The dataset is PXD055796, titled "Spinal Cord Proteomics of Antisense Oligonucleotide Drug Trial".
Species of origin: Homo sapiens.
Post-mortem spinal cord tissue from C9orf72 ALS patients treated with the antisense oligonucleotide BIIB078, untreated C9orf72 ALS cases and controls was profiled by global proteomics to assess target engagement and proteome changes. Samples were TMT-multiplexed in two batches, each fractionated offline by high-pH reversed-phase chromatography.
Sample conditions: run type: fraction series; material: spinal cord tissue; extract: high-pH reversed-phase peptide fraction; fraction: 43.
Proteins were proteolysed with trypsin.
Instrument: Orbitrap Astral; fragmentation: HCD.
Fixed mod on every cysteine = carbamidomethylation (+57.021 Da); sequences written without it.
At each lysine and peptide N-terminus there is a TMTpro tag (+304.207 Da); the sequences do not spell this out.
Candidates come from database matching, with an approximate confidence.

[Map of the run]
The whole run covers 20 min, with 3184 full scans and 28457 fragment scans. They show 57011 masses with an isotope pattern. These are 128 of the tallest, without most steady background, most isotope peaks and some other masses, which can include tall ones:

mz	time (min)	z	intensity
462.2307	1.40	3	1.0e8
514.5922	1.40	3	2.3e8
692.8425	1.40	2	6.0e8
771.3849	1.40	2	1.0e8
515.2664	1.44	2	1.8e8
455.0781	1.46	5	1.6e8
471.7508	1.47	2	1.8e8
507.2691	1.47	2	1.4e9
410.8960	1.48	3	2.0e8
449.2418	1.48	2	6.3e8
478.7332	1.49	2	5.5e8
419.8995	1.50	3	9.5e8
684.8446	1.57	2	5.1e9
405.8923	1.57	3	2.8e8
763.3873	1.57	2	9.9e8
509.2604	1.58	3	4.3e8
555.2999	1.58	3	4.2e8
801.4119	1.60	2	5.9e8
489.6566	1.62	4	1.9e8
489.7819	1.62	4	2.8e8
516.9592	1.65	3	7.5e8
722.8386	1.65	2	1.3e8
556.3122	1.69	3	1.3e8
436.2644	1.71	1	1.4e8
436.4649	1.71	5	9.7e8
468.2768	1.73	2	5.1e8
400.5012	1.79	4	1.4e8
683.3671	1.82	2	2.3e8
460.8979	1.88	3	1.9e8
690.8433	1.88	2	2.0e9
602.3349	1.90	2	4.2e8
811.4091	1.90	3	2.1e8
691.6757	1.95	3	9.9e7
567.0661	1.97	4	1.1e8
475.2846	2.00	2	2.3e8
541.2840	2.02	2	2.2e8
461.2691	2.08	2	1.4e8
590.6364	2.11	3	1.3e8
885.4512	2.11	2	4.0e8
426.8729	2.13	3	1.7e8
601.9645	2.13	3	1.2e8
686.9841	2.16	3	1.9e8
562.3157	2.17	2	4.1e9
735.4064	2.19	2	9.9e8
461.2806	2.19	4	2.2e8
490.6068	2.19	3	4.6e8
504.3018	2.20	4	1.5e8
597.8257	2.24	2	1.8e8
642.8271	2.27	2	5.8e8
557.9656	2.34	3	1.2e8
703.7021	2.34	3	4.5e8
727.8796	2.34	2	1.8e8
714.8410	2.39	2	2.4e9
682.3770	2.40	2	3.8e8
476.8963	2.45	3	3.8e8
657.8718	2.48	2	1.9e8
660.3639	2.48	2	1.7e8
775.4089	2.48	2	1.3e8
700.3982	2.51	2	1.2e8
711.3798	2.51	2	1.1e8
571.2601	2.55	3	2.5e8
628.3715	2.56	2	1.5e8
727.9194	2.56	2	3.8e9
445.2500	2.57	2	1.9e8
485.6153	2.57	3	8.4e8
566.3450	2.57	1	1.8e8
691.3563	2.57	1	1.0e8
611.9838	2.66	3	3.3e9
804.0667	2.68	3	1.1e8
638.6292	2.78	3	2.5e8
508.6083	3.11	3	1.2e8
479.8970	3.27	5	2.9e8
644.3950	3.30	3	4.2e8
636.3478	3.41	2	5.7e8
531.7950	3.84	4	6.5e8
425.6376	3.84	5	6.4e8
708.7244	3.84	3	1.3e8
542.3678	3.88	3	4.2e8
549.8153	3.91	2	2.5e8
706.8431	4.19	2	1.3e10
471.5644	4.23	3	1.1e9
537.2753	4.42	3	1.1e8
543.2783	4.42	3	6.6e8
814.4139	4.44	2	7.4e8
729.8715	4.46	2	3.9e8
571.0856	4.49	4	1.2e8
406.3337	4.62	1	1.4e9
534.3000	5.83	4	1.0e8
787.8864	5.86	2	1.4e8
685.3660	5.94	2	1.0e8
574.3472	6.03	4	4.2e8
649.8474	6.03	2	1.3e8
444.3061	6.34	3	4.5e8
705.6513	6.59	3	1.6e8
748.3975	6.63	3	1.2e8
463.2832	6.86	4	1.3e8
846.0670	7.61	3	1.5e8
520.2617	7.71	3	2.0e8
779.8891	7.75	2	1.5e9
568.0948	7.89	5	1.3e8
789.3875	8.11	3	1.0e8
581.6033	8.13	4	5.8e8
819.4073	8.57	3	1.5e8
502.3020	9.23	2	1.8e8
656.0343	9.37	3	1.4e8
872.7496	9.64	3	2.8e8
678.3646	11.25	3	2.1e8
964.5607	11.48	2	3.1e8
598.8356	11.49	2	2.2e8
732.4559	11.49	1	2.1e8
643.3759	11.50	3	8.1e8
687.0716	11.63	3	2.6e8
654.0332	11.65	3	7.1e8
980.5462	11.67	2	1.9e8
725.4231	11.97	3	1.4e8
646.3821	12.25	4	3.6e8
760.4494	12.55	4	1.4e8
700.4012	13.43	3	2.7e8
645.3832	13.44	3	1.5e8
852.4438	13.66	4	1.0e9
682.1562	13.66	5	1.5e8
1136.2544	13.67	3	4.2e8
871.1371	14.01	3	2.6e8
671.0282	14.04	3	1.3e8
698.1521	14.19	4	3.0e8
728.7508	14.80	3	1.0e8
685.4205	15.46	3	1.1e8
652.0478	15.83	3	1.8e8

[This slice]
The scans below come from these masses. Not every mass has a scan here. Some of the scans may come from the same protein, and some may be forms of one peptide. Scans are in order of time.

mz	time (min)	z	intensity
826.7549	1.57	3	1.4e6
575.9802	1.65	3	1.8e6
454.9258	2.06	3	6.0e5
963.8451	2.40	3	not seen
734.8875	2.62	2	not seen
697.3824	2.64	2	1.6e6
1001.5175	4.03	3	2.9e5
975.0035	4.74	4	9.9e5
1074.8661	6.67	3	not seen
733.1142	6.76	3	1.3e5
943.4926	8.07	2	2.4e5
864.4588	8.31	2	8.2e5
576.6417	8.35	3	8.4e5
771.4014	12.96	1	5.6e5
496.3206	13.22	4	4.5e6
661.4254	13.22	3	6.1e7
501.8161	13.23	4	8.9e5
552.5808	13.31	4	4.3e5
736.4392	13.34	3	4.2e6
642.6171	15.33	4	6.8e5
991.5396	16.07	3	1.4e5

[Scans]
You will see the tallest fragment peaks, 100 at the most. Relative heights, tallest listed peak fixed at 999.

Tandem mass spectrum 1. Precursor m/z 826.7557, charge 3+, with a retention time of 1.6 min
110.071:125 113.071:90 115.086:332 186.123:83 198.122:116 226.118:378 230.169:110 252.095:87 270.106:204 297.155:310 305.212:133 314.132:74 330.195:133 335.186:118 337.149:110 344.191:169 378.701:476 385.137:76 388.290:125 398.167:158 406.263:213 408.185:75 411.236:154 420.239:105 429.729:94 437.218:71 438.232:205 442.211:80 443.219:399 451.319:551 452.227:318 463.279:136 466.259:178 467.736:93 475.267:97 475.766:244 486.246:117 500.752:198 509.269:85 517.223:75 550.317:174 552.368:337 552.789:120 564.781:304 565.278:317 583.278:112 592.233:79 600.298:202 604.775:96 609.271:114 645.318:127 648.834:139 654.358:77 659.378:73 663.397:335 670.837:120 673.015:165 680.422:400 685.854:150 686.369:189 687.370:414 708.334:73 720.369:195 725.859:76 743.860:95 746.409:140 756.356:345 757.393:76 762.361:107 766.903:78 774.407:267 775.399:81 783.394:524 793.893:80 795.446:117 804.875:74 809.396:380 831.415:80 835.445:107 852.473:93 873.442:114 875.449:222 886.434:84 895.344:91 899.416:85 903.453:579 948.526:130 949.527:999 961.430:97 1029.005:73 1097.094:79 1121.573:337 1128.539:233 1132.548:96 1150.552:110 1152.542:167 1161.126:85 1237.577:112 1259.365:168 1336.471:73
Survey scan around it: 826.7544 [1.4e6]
Peak annotations: y1 (451.319); y2 (552.368); y3 (680.422); y4 (795.446); y5 (852.473); y6 (949.527); y6++ (475.267); y8 (1121.573); b1 (406.263); b2 (463.279); b3 (550.317); b4 (687.370); b4++ (344.191); b5 (774.407); b6 (903.453); b6++ (452.227); b7++ (500.752); b8++ (565.278); b15++ (899.416); y3-NH3 (663.397); y5-NH3 (835.445); y6-H2O++ (466.259); b4-H2O++ (335.186); b5-H2O++ (378.701); b6-H2O++ (443.219); b12-NH3++ (756.356); b13-NH3++ (804.875); a4 (659.378); a5 (746.409); a6 (875.449); int GDP (270.106); int SEP (314.132); int DPGD (385.137); int PGDQ (398.167); immonium H (110.071); tag ion (305.212); y6++ isotope (475.766)
Candidates, best first:
1. TGSHSEPQ(+0.98)ARGDPGDQTK at M+1 (80%)
2. TGSHSEPQARGDPGDQTK at M+2 (5%)

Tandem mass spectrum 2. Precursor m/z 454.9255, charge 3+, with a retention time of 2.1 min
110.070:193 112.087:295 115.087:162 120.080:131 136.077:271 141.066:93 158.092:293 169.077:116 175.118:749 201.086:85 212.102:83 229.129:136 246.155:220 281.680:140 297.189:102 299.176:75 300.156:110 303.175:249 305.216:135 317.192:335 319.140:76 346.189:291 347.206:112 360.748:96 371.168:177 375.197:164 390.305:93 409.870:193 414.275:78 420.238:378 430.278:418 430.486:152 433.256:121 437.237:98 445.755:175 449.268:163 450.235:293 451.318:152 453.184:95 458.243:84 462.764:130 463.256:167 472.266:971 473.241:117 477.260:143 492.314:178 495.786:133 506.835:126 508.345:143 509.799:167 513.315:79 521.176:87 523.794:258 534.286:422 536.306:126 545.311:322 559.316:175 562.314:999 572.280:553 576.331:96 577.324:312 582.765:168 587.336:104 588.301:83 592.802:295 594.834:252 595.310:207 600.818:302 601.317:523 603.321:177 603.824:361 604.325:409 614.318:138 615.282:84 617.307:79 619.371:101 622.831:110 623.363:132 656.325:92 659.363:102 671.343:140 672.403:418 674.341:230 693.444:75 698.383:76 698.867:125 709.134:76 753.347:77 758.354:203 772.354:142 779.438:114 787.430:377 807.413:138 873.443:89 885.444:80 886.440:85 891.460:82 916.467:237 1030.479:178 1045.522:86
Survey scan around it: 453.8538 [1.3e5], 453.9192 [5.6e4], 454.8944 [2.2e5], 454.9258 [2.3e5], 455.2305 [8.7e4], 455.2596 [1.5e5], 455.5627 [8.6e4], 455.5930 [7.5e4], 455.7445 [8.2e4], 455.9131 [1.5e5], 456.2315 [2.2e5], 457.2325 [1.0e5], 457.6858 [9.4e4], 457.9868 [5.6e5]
Peak annotations: y1 (175.118); y2 (246.155); y3 (317.192); y4 (430.278); y5 (559.316); y6 (672.403); y7 (787.430); y8++ (472.266); b1 (420.238); b3++ (346.189); b6++ (523.794); b8++ (594.834); y1-NH3 (158.092); y2-NH3 (229.129); y8-H2O++ (463.256); b3-NH3 (674.341); b5-NH3 (916.467); b5-H2O++ (458.243); immonium R-NH3 (112.087); tag ion (305.216)
Candidates, best first:
1. DRDLELAAR (99%)

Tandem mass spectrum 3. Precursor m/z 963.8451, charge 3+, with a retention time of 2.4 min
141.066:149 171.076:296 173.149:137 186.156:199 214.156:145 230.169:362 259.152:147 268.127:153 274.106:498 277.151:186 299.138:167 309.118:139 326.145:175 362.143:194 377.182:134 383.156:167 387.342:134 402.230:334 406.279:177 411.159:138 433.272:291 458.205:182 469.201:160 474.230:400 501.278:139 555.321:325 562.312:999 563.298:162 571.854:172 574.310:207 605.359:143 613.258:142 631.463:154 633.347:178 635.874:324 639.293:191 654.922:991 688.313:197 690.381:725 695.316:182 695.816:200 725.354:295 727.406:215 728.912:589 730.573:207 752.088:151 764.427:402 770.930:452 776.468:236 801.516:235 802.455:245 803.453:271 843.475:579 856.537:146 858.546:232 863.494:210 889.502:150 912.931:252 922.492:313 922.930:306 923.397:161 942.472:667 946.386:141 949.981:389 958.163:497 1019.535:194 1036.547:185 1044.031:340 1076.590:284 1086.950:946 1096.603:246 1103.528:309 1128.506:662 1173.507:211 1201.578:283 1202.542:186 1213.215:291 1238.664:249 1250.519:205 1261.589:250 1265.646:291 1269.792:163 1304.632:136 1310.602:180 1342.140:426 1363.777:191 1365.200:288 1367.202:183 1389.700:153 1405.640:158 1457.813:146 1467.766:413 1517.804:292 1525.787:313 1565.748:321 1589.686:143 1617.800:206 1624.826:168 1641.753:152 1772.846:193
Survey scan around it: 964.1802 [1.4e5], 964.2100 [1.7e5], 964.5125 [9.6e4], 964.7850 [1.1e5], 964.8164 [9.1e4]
Peak annotations: y5++ (635.874); y7++ (728.912); y8++ (764.427); y10++ (843.475); y14++ (1044.031); b1 (433.272); b2 (562.312); b3 (633.347); b4 (690.381); b5 (803.453); b7 (1019.535); a3 (605.359); precursor-NH3+++ (958.163)
Candidates, best first:
1. QEAGISEGQGTAGEEEEKK (99%)

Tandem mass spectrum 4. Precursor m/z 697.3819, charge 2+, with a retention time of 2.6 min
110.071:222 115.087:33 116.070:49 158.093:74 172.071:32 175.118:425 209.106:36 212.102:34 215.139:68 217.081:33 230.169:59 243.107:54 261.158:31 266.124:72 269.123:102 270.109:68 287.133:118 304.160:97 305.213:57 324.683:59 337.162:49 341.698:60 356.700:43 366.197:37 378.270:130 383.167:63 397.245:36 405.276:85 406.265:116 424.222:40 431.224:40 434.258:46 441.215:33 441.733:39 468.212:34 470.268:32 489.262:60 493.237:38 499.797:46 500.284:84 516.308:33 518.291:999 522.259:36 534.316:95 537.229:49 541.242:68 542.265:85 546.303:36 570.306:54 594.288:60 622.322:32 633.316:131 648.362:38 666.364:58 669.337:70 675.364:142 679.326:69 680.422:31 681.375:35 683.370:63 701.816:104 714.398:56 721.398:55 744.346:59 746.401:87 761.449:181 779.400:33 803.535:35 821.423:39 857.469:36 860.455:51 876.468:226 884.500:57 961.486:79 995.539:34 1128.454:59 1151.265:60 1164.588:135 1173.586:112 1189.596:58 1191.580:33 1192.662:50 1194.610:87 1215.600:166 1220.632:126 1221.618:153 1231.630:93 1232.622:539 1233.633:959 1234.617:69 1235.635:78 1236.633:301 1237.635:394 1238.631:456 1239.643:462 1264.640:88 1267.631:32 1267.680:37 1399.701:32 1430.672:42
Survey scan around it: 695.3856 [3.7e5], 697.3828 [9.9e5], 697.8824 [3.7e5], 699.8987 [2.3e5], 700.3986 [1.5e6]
Peak annotations: y1 (175.118); y2 (304.160); y4 (518.291); y5 (633.316); y6 (746.401); y7 (860.455); b1 (406.265); b2 (534.316); b3 (648.362); b4 (761.449); b5 (876.468); y1-NH3 (158.093); y2-NH3 (287.133); y4-H2O (500.284); b2-H2O (516.308); a1 (378.270); tag ion (305.213)
Candidates, best first:
1. TQNIDTLER (99%)

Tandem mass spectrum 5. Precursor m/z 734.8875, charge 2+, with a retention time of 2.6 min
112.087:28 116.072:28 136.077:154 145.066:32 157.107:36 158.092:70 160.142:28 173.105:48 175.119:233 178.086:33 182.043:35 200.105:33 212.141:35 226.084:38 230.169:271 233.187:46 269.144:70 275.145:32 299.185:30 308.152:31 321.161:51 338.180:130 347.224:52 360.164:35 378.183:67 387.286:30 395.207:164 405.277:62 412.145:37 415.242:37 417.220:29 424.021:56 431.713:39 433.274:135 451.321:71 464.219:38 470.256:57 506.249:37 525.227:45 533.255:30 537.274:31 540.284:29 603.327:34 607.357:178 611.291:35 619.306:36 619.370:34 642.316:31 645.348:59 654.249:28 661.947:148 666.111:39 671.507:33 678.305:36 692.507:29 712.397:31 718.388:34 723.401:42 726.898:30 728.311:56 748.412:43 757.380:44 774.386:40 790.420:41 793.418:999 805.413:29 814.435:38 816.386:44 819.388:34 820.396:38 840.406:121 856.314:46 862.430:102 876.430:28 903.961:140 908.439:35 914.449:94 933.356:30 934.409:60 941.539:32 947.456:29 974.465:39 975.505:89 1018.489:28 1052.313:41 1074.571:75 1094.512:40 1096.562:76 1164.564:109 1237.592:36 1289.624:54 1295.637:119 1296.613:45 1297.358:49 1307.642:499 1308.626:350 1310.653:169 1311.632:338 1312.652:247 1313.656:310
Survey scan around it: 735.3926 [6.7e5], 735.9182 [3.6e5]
Peak annotations: y1 (175.119); y2 (338.180); y3 (395.207); y5 (607.357); y7 (793.418); y8 (908.439); b1 (433.274); b5 (862.430); b6 (975.505); b7 (1074.571); y1-H2O (157.107); y1-NH3 (158.092); y2-NH3 (321.161); y3-NH3 (378.183); y6-H2O (718.388); y9-H2O (1018.489); a1 (405.277); immonium R-NH3 (112.087); immonium Y (136.077)
Candidates, best first:
1. QQDGELVGYR (99%)

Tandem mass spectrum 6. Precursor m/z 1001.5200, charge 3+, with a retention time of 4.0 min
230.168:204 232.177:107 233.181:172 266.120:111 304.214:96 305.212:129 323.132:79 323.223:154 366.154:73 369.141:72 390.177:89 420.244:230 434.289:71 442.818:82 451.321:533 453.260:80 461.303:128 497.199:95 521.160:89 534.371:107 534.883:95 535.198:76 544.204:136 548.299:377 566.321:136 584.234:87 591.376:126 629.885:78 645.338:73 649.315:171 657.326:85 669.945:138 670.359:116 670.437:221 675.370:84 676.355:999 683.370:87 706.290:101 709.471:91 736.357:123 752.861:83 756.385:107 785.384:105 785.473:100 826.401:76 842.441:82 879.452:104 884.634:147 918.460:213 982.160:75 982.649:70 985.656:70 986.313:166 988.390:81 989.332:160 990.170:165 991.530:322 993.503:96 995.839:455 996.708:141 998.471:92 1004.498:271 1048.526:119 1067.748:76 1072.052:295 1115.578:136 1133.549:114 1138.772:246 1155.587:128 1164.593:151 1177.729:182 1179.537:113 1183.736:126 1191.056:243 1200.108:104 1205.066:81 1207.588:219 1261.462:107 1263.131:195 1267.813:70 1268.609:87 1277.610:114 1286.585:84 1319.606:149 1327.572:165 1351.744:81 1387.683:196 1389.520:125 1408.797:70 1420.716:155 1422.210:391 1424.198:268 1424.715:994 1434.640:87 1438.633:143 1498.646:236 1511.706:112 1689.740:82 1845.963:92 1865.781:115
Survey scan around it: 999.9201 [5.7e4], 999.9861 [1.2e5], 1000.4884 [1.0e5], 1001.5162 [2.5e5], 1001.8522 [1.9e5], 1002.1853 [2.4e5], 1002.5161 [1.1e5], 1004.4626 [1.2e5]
Peak annotations: y1 (451.321); y3 (996.708); y4 (1067.748); y4++ (534.371); y5 (1138.772); y6 (1267.813); y7++ (669.945); y15++ (1072.052); y16++ (1115.578); b1 (420.244); b2 (548.299); b3 (676.355); b7 (1004.498); b8 (1133.549); b10 (1319.606); b11 (1434.640); y1-NH3 (434.289); y13-NH3++ (991.530); y17-NH3++ (1155.587); b4-NH3 (756.385); b5-H2O (842.441); precursor-NH3+++ (995.839)
Candidates, best first:
1. DQQPSGSEGEDDDAEAALKK (90%)

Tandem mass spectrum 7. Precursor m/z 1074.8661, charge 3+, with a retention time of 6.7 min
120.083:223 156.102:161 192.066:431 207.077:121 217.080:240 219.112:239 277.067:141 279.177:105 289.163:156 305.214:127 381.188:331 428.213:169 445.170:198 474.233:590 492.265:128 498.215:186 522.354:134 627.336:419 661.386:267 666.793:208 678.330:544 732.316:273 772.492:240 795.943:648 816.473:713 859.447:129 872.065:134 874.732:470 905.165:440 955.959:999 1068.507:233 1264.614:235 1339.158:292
Peak annotations: no ion series assigned
Candidates, best first: unidentified

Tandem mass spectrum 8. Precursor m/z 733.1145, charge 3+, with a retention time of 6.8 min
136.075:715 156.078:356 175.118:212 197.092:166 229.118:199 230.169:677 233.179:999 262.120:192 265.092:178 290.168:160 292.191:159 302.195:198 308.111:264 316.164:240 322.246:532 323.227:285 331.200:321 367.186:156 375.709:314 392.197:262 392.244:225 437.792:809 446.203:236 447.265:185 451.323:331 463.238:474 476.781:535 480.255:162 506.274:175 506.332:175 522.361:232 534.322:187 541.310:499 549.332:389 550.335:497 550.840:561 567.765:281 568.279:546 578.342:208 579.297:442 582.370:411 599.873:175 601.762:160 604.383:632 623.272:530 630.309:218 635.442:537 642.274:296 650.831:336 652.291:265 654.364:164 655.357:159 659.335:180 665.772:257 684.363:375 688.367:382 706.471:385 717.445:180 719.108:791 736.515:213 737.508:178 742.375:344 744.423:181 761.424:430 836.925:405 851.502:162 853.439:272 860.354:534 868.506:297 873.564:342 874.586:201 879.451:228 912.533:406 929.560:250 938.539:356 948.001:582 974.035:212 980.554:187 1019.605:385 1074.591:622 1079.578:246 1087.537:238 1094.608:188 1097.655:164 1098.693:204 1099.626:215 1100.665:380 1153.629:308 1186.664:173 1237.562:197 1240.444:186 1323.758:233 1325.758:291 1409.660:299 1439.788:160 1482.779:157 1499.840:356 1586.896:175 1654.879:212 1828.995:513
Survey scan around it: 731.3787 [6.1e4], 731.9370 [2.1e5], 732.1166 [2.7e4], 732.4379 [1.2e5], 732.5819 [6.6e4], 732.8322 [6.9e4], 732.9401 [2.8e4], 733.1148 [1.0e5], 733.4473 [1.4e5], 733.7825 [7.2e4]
Peak annotations: y1 (451.323); y2 (522.361); y3 (635.442); y4 (706.471); y7 (1097.655); y7++ (549.332); y9 (1323.758); b1 (737.508); b2 (874.586); b2++ (437.792); b4 (1100.665); b4++ (550.840)
Candidates, best first:
1. KHPEPFFALAK (90%)

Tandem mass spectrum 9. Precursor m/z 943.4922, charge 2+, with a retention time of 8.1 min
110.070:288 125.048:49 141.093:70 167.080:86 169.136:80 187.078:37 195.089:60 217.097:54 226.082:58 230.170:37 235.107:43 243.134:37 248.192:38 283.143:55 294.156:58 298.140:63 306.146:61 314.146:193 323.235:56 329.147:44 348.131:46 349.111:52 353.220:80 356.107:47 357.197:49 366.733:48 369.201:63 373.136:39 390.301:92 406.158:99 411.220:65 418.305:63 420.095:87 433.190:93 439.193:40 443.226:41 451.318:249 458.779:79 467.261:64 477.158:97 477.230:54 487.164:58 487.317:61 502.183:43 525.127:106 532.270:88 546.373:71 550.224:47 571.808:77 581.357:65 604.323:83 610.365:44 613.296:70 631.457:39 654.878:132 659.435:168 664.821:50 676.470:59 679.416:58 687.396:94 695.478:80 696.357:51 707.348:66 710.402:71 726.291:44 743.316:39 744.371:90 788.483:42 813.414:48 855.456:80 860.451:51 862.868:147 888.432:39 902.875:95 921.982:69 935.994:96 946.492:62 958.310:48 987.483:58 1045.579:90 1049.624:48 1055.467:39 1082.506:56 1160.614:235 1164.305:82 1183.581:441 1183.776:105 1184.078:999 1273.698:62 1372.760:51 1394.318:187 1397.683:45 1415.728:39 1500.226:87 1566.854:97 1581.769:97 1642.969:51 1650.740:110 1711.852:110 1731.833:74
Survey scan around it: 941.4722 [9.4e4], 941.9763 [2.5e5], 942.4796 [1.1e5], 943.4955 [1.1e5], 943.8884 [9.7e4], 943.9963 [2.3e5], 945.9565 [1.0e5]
Peak annotations: y3 (314.146); y6 (613.296); b1 (418.305); b4 (659.435); b5 (788.483); b7 (1045.579); b8 (1160.614); b9 (1273.698); b10 (1372.760); b13++ (855.456); a1 (390.301); immonium H (110.070)
Candidates, best first:
1. IAGLEQEDLVEAHGT (80%)
2. another sequence or form (20%)

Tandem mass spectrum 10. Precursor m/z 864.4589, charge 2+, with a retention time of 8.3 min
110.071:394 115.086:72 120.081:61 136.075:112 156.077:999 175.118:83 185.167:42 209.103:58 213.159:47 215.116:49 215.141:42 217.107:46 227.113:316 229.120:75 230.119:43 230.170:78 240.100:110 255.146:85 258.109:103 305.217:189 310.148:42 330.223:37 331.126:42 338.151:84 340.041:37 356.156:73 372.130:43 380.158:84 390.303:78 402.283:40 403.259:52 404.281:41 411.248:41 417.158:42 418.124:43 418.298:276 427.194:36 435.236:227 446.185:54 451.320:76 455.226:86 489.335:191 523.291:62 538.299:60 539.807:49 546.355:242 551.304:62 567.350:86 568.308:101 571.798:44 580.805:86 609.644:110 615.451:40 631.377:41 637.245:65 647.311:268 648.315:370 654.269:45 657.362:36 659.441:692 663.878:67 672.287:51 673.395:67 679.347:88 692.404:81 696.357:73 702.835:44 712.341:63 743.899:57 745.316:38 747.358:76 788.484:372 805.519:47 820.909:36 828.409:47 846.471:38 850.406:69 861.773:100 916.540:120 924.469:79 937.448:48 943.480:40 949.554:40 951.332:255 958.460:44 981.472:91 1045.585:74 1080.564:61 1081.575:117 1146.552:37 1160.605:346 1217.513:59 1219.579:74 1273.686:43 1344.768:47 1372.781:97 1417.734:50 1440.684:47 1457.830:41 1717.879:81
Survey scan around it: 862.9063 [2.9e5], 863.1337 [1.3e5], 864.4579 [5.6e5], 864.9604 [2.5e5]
Peak annotations: y1 (156.077); y2 (227.113); y3 (356.156); y4 (455.226); y5 (568.308); b1 (418.298); b2 (489.335); b3 (546.355); b4 (659.441); b5 (788.484); b6 (916.540); b7 (1045.585); b8 (1160.605); b9 (1273.686); y2-H2O (209.103); a1 (390.303); int LV (213.159); int DL (229.120); int EQ-H2O (240.100); int EQ (258.109); immonium H (110.071)
Candidates, best first:
1. IAGLEQEDLVEAH (99%)

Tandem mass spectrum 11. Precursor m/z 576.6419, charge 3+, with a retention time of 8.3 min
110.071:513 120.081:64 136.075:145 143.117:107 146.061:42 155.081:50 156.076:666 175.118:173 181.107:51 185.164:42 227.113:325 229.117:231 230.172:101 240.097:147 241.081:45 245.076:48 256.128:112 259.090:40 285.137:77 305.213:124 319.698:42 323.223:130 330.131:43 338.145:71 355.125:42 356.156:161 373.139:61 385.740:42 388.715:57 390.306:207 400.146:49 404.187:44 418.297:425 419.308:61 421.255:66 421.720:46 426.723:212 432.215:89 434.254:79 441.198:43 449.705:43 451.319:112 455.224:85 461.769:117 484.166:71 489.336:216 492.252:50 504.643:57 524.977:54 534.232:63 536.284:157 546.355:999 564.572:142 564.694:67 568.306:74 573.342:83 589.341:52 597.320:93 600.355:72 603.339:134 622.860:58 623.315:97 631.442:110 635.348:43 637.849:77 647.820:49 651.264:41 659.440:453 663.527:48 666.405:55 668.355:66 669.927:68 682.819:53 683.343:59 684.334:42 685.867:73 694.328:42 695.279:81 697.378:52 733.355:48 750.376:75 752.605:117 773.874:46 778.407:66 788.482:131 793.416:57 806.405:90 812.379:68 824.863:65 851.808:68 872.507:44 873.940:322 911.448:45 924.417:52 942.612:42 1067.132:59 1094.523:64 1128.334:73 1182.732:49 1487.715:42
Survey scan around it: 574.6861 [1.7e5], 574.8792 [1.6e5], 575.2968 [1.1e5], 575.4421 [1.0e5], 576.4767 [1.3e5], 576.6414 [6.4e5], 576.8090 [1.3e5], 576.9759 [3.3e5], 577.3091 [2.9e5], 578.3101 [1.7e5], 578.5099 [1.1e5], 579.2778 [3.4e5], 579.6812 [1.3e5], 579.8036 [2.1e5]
Same neutral mass as scan 10, in a different charge state and at about the same time. Shared peaks include that scan's b3, b4, b5, y1, y2, y3, y4 and y5.
Peak annotations: y1 (156.076); y2 (227.113); y3 (356.156); y4 (455.224); y5 (568.306); y6 (683.343); y7 (812.379); b1 (418.297); b2 (489.336); b3 (546.355); b4 (659.440); b5 (788.482); y3-H2O (338.145); a1 (390.306); a4 (631.442); int DL (229.117); int ED (245.076); immonium H (110.071); tag ion (305.213)
Candidates, best first:
1. IAGLEQEDLVEAH (99%)

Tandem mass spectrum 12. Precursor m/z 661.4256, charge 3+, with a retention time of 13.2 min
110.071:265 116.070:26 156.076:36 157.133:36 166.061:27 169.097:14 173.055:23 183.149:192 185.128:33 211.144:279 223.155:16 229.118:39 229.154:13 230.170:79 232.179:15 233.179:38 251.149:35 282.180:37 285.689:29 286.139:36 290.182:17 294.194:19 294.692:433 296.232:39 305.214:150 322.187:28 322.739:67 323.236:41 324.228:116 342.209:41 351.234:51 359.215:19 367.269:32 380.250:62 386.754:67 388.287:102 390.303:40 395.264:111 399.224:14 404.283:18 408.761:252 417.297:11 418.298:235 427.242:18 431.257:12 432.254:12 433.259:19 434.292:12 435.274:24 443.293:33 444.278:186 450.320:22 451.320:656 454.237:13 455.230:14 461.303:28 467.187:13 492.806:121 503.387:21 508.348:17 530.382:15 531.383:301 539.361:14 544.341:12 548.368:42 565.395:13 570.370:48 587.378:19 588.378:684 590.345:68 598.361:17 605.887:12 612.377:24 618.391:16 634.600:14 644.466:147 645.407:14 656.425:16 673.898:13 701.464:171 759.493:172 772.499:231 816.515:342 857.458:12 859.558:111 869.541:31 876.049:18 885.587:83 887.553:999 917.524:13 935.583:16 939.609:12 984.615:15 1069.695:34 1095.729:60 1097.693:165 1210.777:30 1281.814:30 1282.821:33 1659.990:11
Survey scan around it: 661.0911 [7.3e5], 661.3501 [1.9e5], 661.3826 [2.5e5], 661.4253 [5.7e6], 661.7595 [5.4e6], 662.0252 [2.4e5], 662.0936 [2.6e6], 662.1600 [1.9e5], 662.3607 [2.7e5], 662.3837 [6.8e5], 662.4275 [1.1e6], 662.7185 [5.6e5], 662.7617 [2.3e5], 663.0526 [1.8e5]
Peak annotations: y1 (451.320); y2 (588.378); y2++ (294.692); y3 (701.464); y3++ (351.234); y4 (772.499); y4++ (386.754); y5 (885.587); y5++ (443.293); y7 (1095.729); y7++ (548.368); b1 (418.298); b2 (531.383); b3 (644.466); b4 (759.493); b5 (816.515); b6 (887.553); b7 (984.615); b8 (1097.693); b9 (1210.777); b10 (1281.814); y1-NH3 (434.292); y2-H2O (570.370); b6-H2O (869.541); a1 (390.303); a2 (503.387); a6 (859.558); a8 (1069.695); int IA-CO (157.133); int AP (169.097); int DG (173.055); int PL-CO (183.149); int IA (185.128); int PL (211.144); int IH-CO (223.155); int LD (229.118); int IH (251.149); int APL (282.180); int LDG (286.139); int AIH (322.187); int PLI (324.228); int APLI (395.264); int LLDG (399.224); int IAIH (435.274); int PLIAI (508.348); int PLIAIH (645.407); immonium H (110.071); tag ion (305.214); b10 isotope (1282.821)
Candidates, best first:
1. LLLDGAPLIAIHK (99%)

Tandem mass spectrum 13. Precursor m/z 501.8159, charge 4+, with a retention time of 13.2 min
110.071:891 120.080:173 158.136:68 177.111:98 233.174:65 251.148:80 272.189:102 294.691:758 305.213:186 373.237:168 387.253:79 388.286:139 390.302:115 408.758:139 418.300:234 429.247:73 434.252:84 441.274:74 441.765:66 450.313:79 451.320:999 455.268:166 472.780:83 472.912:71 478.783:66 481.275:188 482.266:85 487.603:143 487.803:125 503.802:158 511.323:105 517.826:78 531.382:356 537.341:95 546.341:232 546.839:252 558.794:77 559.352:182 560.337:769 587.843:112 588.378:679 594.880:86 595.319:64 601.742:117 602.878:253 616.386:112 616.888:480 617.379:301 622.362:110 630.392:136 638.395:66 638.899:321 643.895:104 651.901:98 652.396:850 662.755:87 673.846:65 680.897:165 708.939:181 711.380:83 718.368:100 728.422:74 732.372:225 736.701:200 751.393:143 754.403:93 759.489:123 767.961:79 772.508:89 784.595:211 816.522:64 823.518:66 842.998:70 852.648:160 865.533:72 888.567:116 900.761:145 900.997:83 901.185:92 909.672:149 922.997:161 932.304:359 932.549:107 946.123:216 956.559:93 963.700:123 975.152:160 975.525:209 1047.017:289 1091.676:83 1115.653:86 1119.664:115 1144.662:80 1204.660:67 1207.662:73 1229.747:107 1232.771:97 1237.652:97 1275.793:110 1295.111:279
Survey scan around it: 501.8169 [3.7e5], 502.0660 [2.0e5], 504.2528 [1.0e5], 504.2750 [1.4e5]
Peak annotations: no ion series assigned
Candidates, best first: no reliable match

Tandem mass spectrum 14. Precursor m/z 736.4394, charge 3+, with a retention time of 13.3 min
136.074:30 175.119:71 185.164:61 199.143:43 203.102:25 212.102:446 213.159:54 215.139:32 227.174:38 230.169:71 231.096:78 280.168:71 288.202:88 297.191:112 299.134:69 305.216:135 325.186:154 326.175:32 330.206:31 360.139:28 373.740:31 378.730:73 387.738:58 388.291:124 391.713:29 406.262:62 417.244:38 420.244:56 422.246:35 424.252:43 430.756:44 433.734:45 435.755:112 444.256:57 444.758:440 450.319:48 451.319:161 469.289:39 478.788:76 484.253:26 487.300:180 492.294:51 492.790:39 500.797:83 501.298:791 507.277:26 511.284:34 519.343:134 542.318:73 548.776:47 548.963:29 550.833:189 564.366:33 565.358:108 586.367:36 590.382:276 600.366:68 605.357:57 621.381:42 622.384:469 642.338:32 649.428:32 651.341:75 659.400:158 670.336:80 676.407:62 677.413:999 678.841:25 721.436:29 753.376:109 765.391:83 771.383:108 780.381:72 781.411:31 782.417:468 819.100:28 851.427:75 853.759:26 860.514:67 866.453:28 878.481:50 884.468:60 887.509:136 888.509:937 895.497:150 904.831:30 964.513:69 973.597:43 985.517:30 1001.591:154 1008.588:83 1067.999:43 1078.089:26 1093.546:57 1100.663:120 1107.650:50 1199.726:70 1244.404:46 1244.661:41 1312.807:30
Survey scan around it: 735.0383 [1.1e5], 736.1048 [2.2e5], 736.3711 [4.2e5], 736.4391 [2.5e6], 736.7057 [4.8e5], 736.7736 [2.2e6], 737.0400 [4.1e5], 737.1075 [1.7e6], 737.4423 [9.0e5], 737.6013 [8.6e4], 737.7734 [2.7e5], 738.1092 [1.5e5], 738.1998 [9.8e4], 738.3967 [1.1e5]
Peak annotations: y1 (451.319); y2 (565.358); y3 (622.384); y4 (782.417); y4++ (391.713); y5 (895.497); y6 (1008.588); y7 (1107.650); b1 (406.262); b2 (519.343); b3 (590.382); b4 (677.413); b6 (888.509); b7 (1001.591); b8 (1100.663); b9 (1199.726); b10 (1312.807); y3-NH3 (605.357); y4-NH3 (765.391); y5-NH3 (878.481); b4-H2O (659.400); a6 (860.514); a7 (973.597); int IV-CO (185.164); int VV (199.143); int PN (212.102); int IV (213.159); int IL (227.174); int SPN (299.134); int PNI (325.186); int PNIV (424.252); tag ion (305.216)
Candidates, best first:
1. TLASPNIVVILCGNK (99%)

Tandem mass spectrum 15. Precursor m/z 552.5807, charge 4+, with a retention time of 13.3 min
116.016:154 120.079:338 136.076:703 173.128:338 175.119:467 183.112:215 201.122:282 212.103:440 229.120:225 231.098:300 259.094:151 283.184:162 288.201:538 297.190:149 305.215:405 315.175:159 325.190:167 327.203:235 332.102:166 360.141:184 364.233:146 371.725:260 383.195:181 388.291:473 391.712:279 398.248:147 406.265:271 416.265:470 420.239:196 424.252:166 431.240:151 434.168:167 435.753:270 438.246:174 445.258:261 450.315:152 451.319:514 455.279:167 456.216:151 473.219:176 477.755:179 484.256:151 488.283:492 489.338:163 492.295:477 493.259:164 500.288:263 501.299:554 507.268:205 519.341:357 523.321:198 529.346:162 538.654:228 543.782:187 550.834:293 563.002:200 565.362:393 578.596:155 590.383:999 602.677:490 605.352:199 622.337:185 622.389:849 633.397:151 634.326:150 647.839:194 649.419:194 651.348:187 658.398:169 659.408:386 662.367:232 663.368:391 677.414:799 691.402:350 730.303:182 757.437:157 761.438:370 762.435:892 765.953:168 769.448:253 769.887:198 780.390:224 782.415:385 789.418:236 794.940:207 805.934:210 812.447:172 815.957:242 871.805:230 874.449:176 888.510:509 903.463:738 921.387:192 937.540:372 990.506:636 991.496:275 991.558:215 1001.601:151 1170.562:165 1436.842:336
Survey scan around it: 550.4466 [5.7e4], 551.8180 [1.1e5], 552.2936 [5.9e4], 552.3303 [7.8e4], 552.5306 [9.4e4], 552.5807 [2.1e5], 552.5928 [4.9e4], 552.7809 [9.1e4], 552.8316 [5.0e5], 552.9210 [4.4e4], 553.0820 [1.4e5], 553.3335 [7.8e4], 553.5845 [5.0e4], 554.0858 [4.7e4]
The same neutral mass as scan 14, in a different charge state and at about the same time. Shared peaks include that scan's b4, b6, b7, y1, y2, y3, y4 and y4++.
Peak annotations: y1 (451.319); y2 (565.362); y2++ (283.184); y3 (622.389); y4 (782.415); y4++ (391.712); y11++ (765.953); b1 (406.265); b2 (519.341); b3 (590.383); b4 (677.414); b6 (888.510); b7 (1001.601); y3-NH3 (605.352); y4-NH3++ (383.195); y6-NH3 (991.558); y11-NH3++ (757.437); b4-H2O (659.408); a4 (649.419); int NIV (327.203); int CGN (332.102); int PNIV (424.252); int PNIVV (523.321); tag ion (305.215)
Candidates, best first:
1. TLASPNIVVILCGNK (99%)

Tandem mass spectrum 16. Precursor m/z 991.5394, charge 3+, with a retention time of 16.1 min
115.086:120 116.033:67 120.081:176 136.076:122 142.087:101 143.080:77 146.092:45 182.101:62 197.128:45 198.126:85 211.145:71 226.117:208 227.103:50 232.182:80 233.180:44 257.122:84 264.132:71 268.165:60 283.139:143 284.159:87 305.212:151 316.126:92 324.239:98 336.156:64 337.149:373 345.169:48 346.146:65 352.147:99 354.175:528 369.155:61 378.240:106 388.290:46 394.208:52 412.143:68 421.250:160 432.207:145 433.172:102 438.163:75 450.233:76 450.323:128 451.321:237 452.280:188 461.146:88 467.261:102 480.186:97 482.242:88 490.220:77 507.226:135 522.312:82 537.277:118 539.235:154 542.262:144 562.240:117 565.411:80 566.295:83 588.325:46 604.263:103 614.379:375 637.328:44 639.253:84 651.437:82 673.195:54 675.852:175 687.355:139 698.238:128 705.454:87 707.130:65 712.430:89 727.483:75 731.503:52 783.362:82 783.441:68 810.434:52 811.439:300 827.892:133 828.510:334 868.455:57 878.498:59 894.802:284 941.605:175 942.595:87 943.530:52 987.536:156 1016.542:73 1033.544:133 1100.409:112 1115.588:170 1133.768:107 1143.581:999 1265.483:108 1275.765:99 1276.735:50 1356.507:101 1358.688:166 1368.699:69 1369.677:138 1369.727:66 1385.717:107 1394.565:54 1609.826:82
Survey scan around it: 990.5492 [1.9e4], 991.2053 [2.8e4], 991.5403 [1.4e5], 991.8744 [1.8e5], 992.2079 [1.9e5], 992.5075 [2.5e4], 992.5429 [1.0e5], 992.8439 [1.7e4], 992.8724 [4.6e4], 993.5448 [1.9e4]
Peak annotations: y1 (451.321); y2 (614.379); y4 (828.510); y5 (941.605); y8 (1276.735); b1 (452.280); b4 (811.439); b5 (868.455); b7 (1143.581); b9 (1368.699); b11 (1609.826); a4 (783.441); a7 (1115.588); int TYA (336.156); int STY (352.147); int QPQ (354.175); int PQQL (467.261); immonium F (120.081); immonium Y (136.076); tag ion (305.212)
Candidates, best first:
1. FLMDGFQPQQLSTYALTLYK (99%)

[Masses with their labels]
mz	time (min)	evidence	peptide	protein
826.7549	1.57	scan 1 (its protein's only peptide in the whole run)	TGSHSEPQ(+0.98)ARGDPGDQTK at M+1 (uncertain)	FAM120A (rests on one peptide)
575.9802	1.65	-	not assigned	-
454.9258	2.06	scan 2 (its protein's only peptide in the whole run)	DRDLELAAR	TRAK2 (rests on one peptide)
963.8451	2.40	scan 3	QEAGISEGQGTAGEEEEKK	DENR
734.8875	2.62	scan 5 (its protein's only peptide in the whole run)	QQDGELVGYR	MERTK (rests on one peptide)
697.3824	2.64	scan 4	TQNIDTLER	SIRT2
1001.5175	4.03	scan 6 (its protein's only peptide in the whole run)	DQQPSGSEGEDDDAEAALKK	THUMPD1 (rests on one peptide)
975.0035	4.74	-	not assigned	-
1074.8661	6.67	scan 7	not assigned	-
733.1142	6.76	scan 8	KHPEPFFALAK	SIRT2
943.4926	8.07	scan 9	IAGLEQEDLVEAHGT (uncertain)	SIRT2, if the peptide is right
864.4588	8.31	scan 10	IAGLEQEDLVEAH	SIRT2
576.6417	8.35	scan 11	IAGLEQEDLVEAH	SIRT2
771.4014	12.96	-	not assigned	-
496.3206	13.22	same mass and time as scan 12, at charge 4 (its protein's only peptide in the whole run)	LLLDGAPLIAIHK	HDHD2 (rests on one peptide)
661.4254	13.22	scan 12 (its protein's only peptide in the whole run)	LLLDGAPLIAIHK	HDHD2 (rests on one peptide)
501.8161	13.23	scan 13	not assigned	-
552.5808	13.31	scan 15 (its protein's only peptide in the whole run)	TLASPNIVVILCGNK	RAB4B (rests on one peptide)
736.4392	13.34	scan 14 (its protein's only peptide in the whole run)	TLASPNIVVILCGNK	RAB4B (rests on one peptide)
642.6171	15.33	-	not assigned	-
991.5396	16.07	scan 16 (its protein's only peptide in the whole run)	FLMDGFQPQQLSTYALTLYK	RABL2A (or a close relative) (rests on one peptide)

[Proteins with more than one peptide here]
- Scans 4, 8, 10 and 11: 3 peptides of NAD-dependent protein deacetylase sirtuin-2 (SIRT2, Q8IXJ6). These scans cover residues 126-136 and 166-187 of its 389 residues. Scan 9 may belong here too.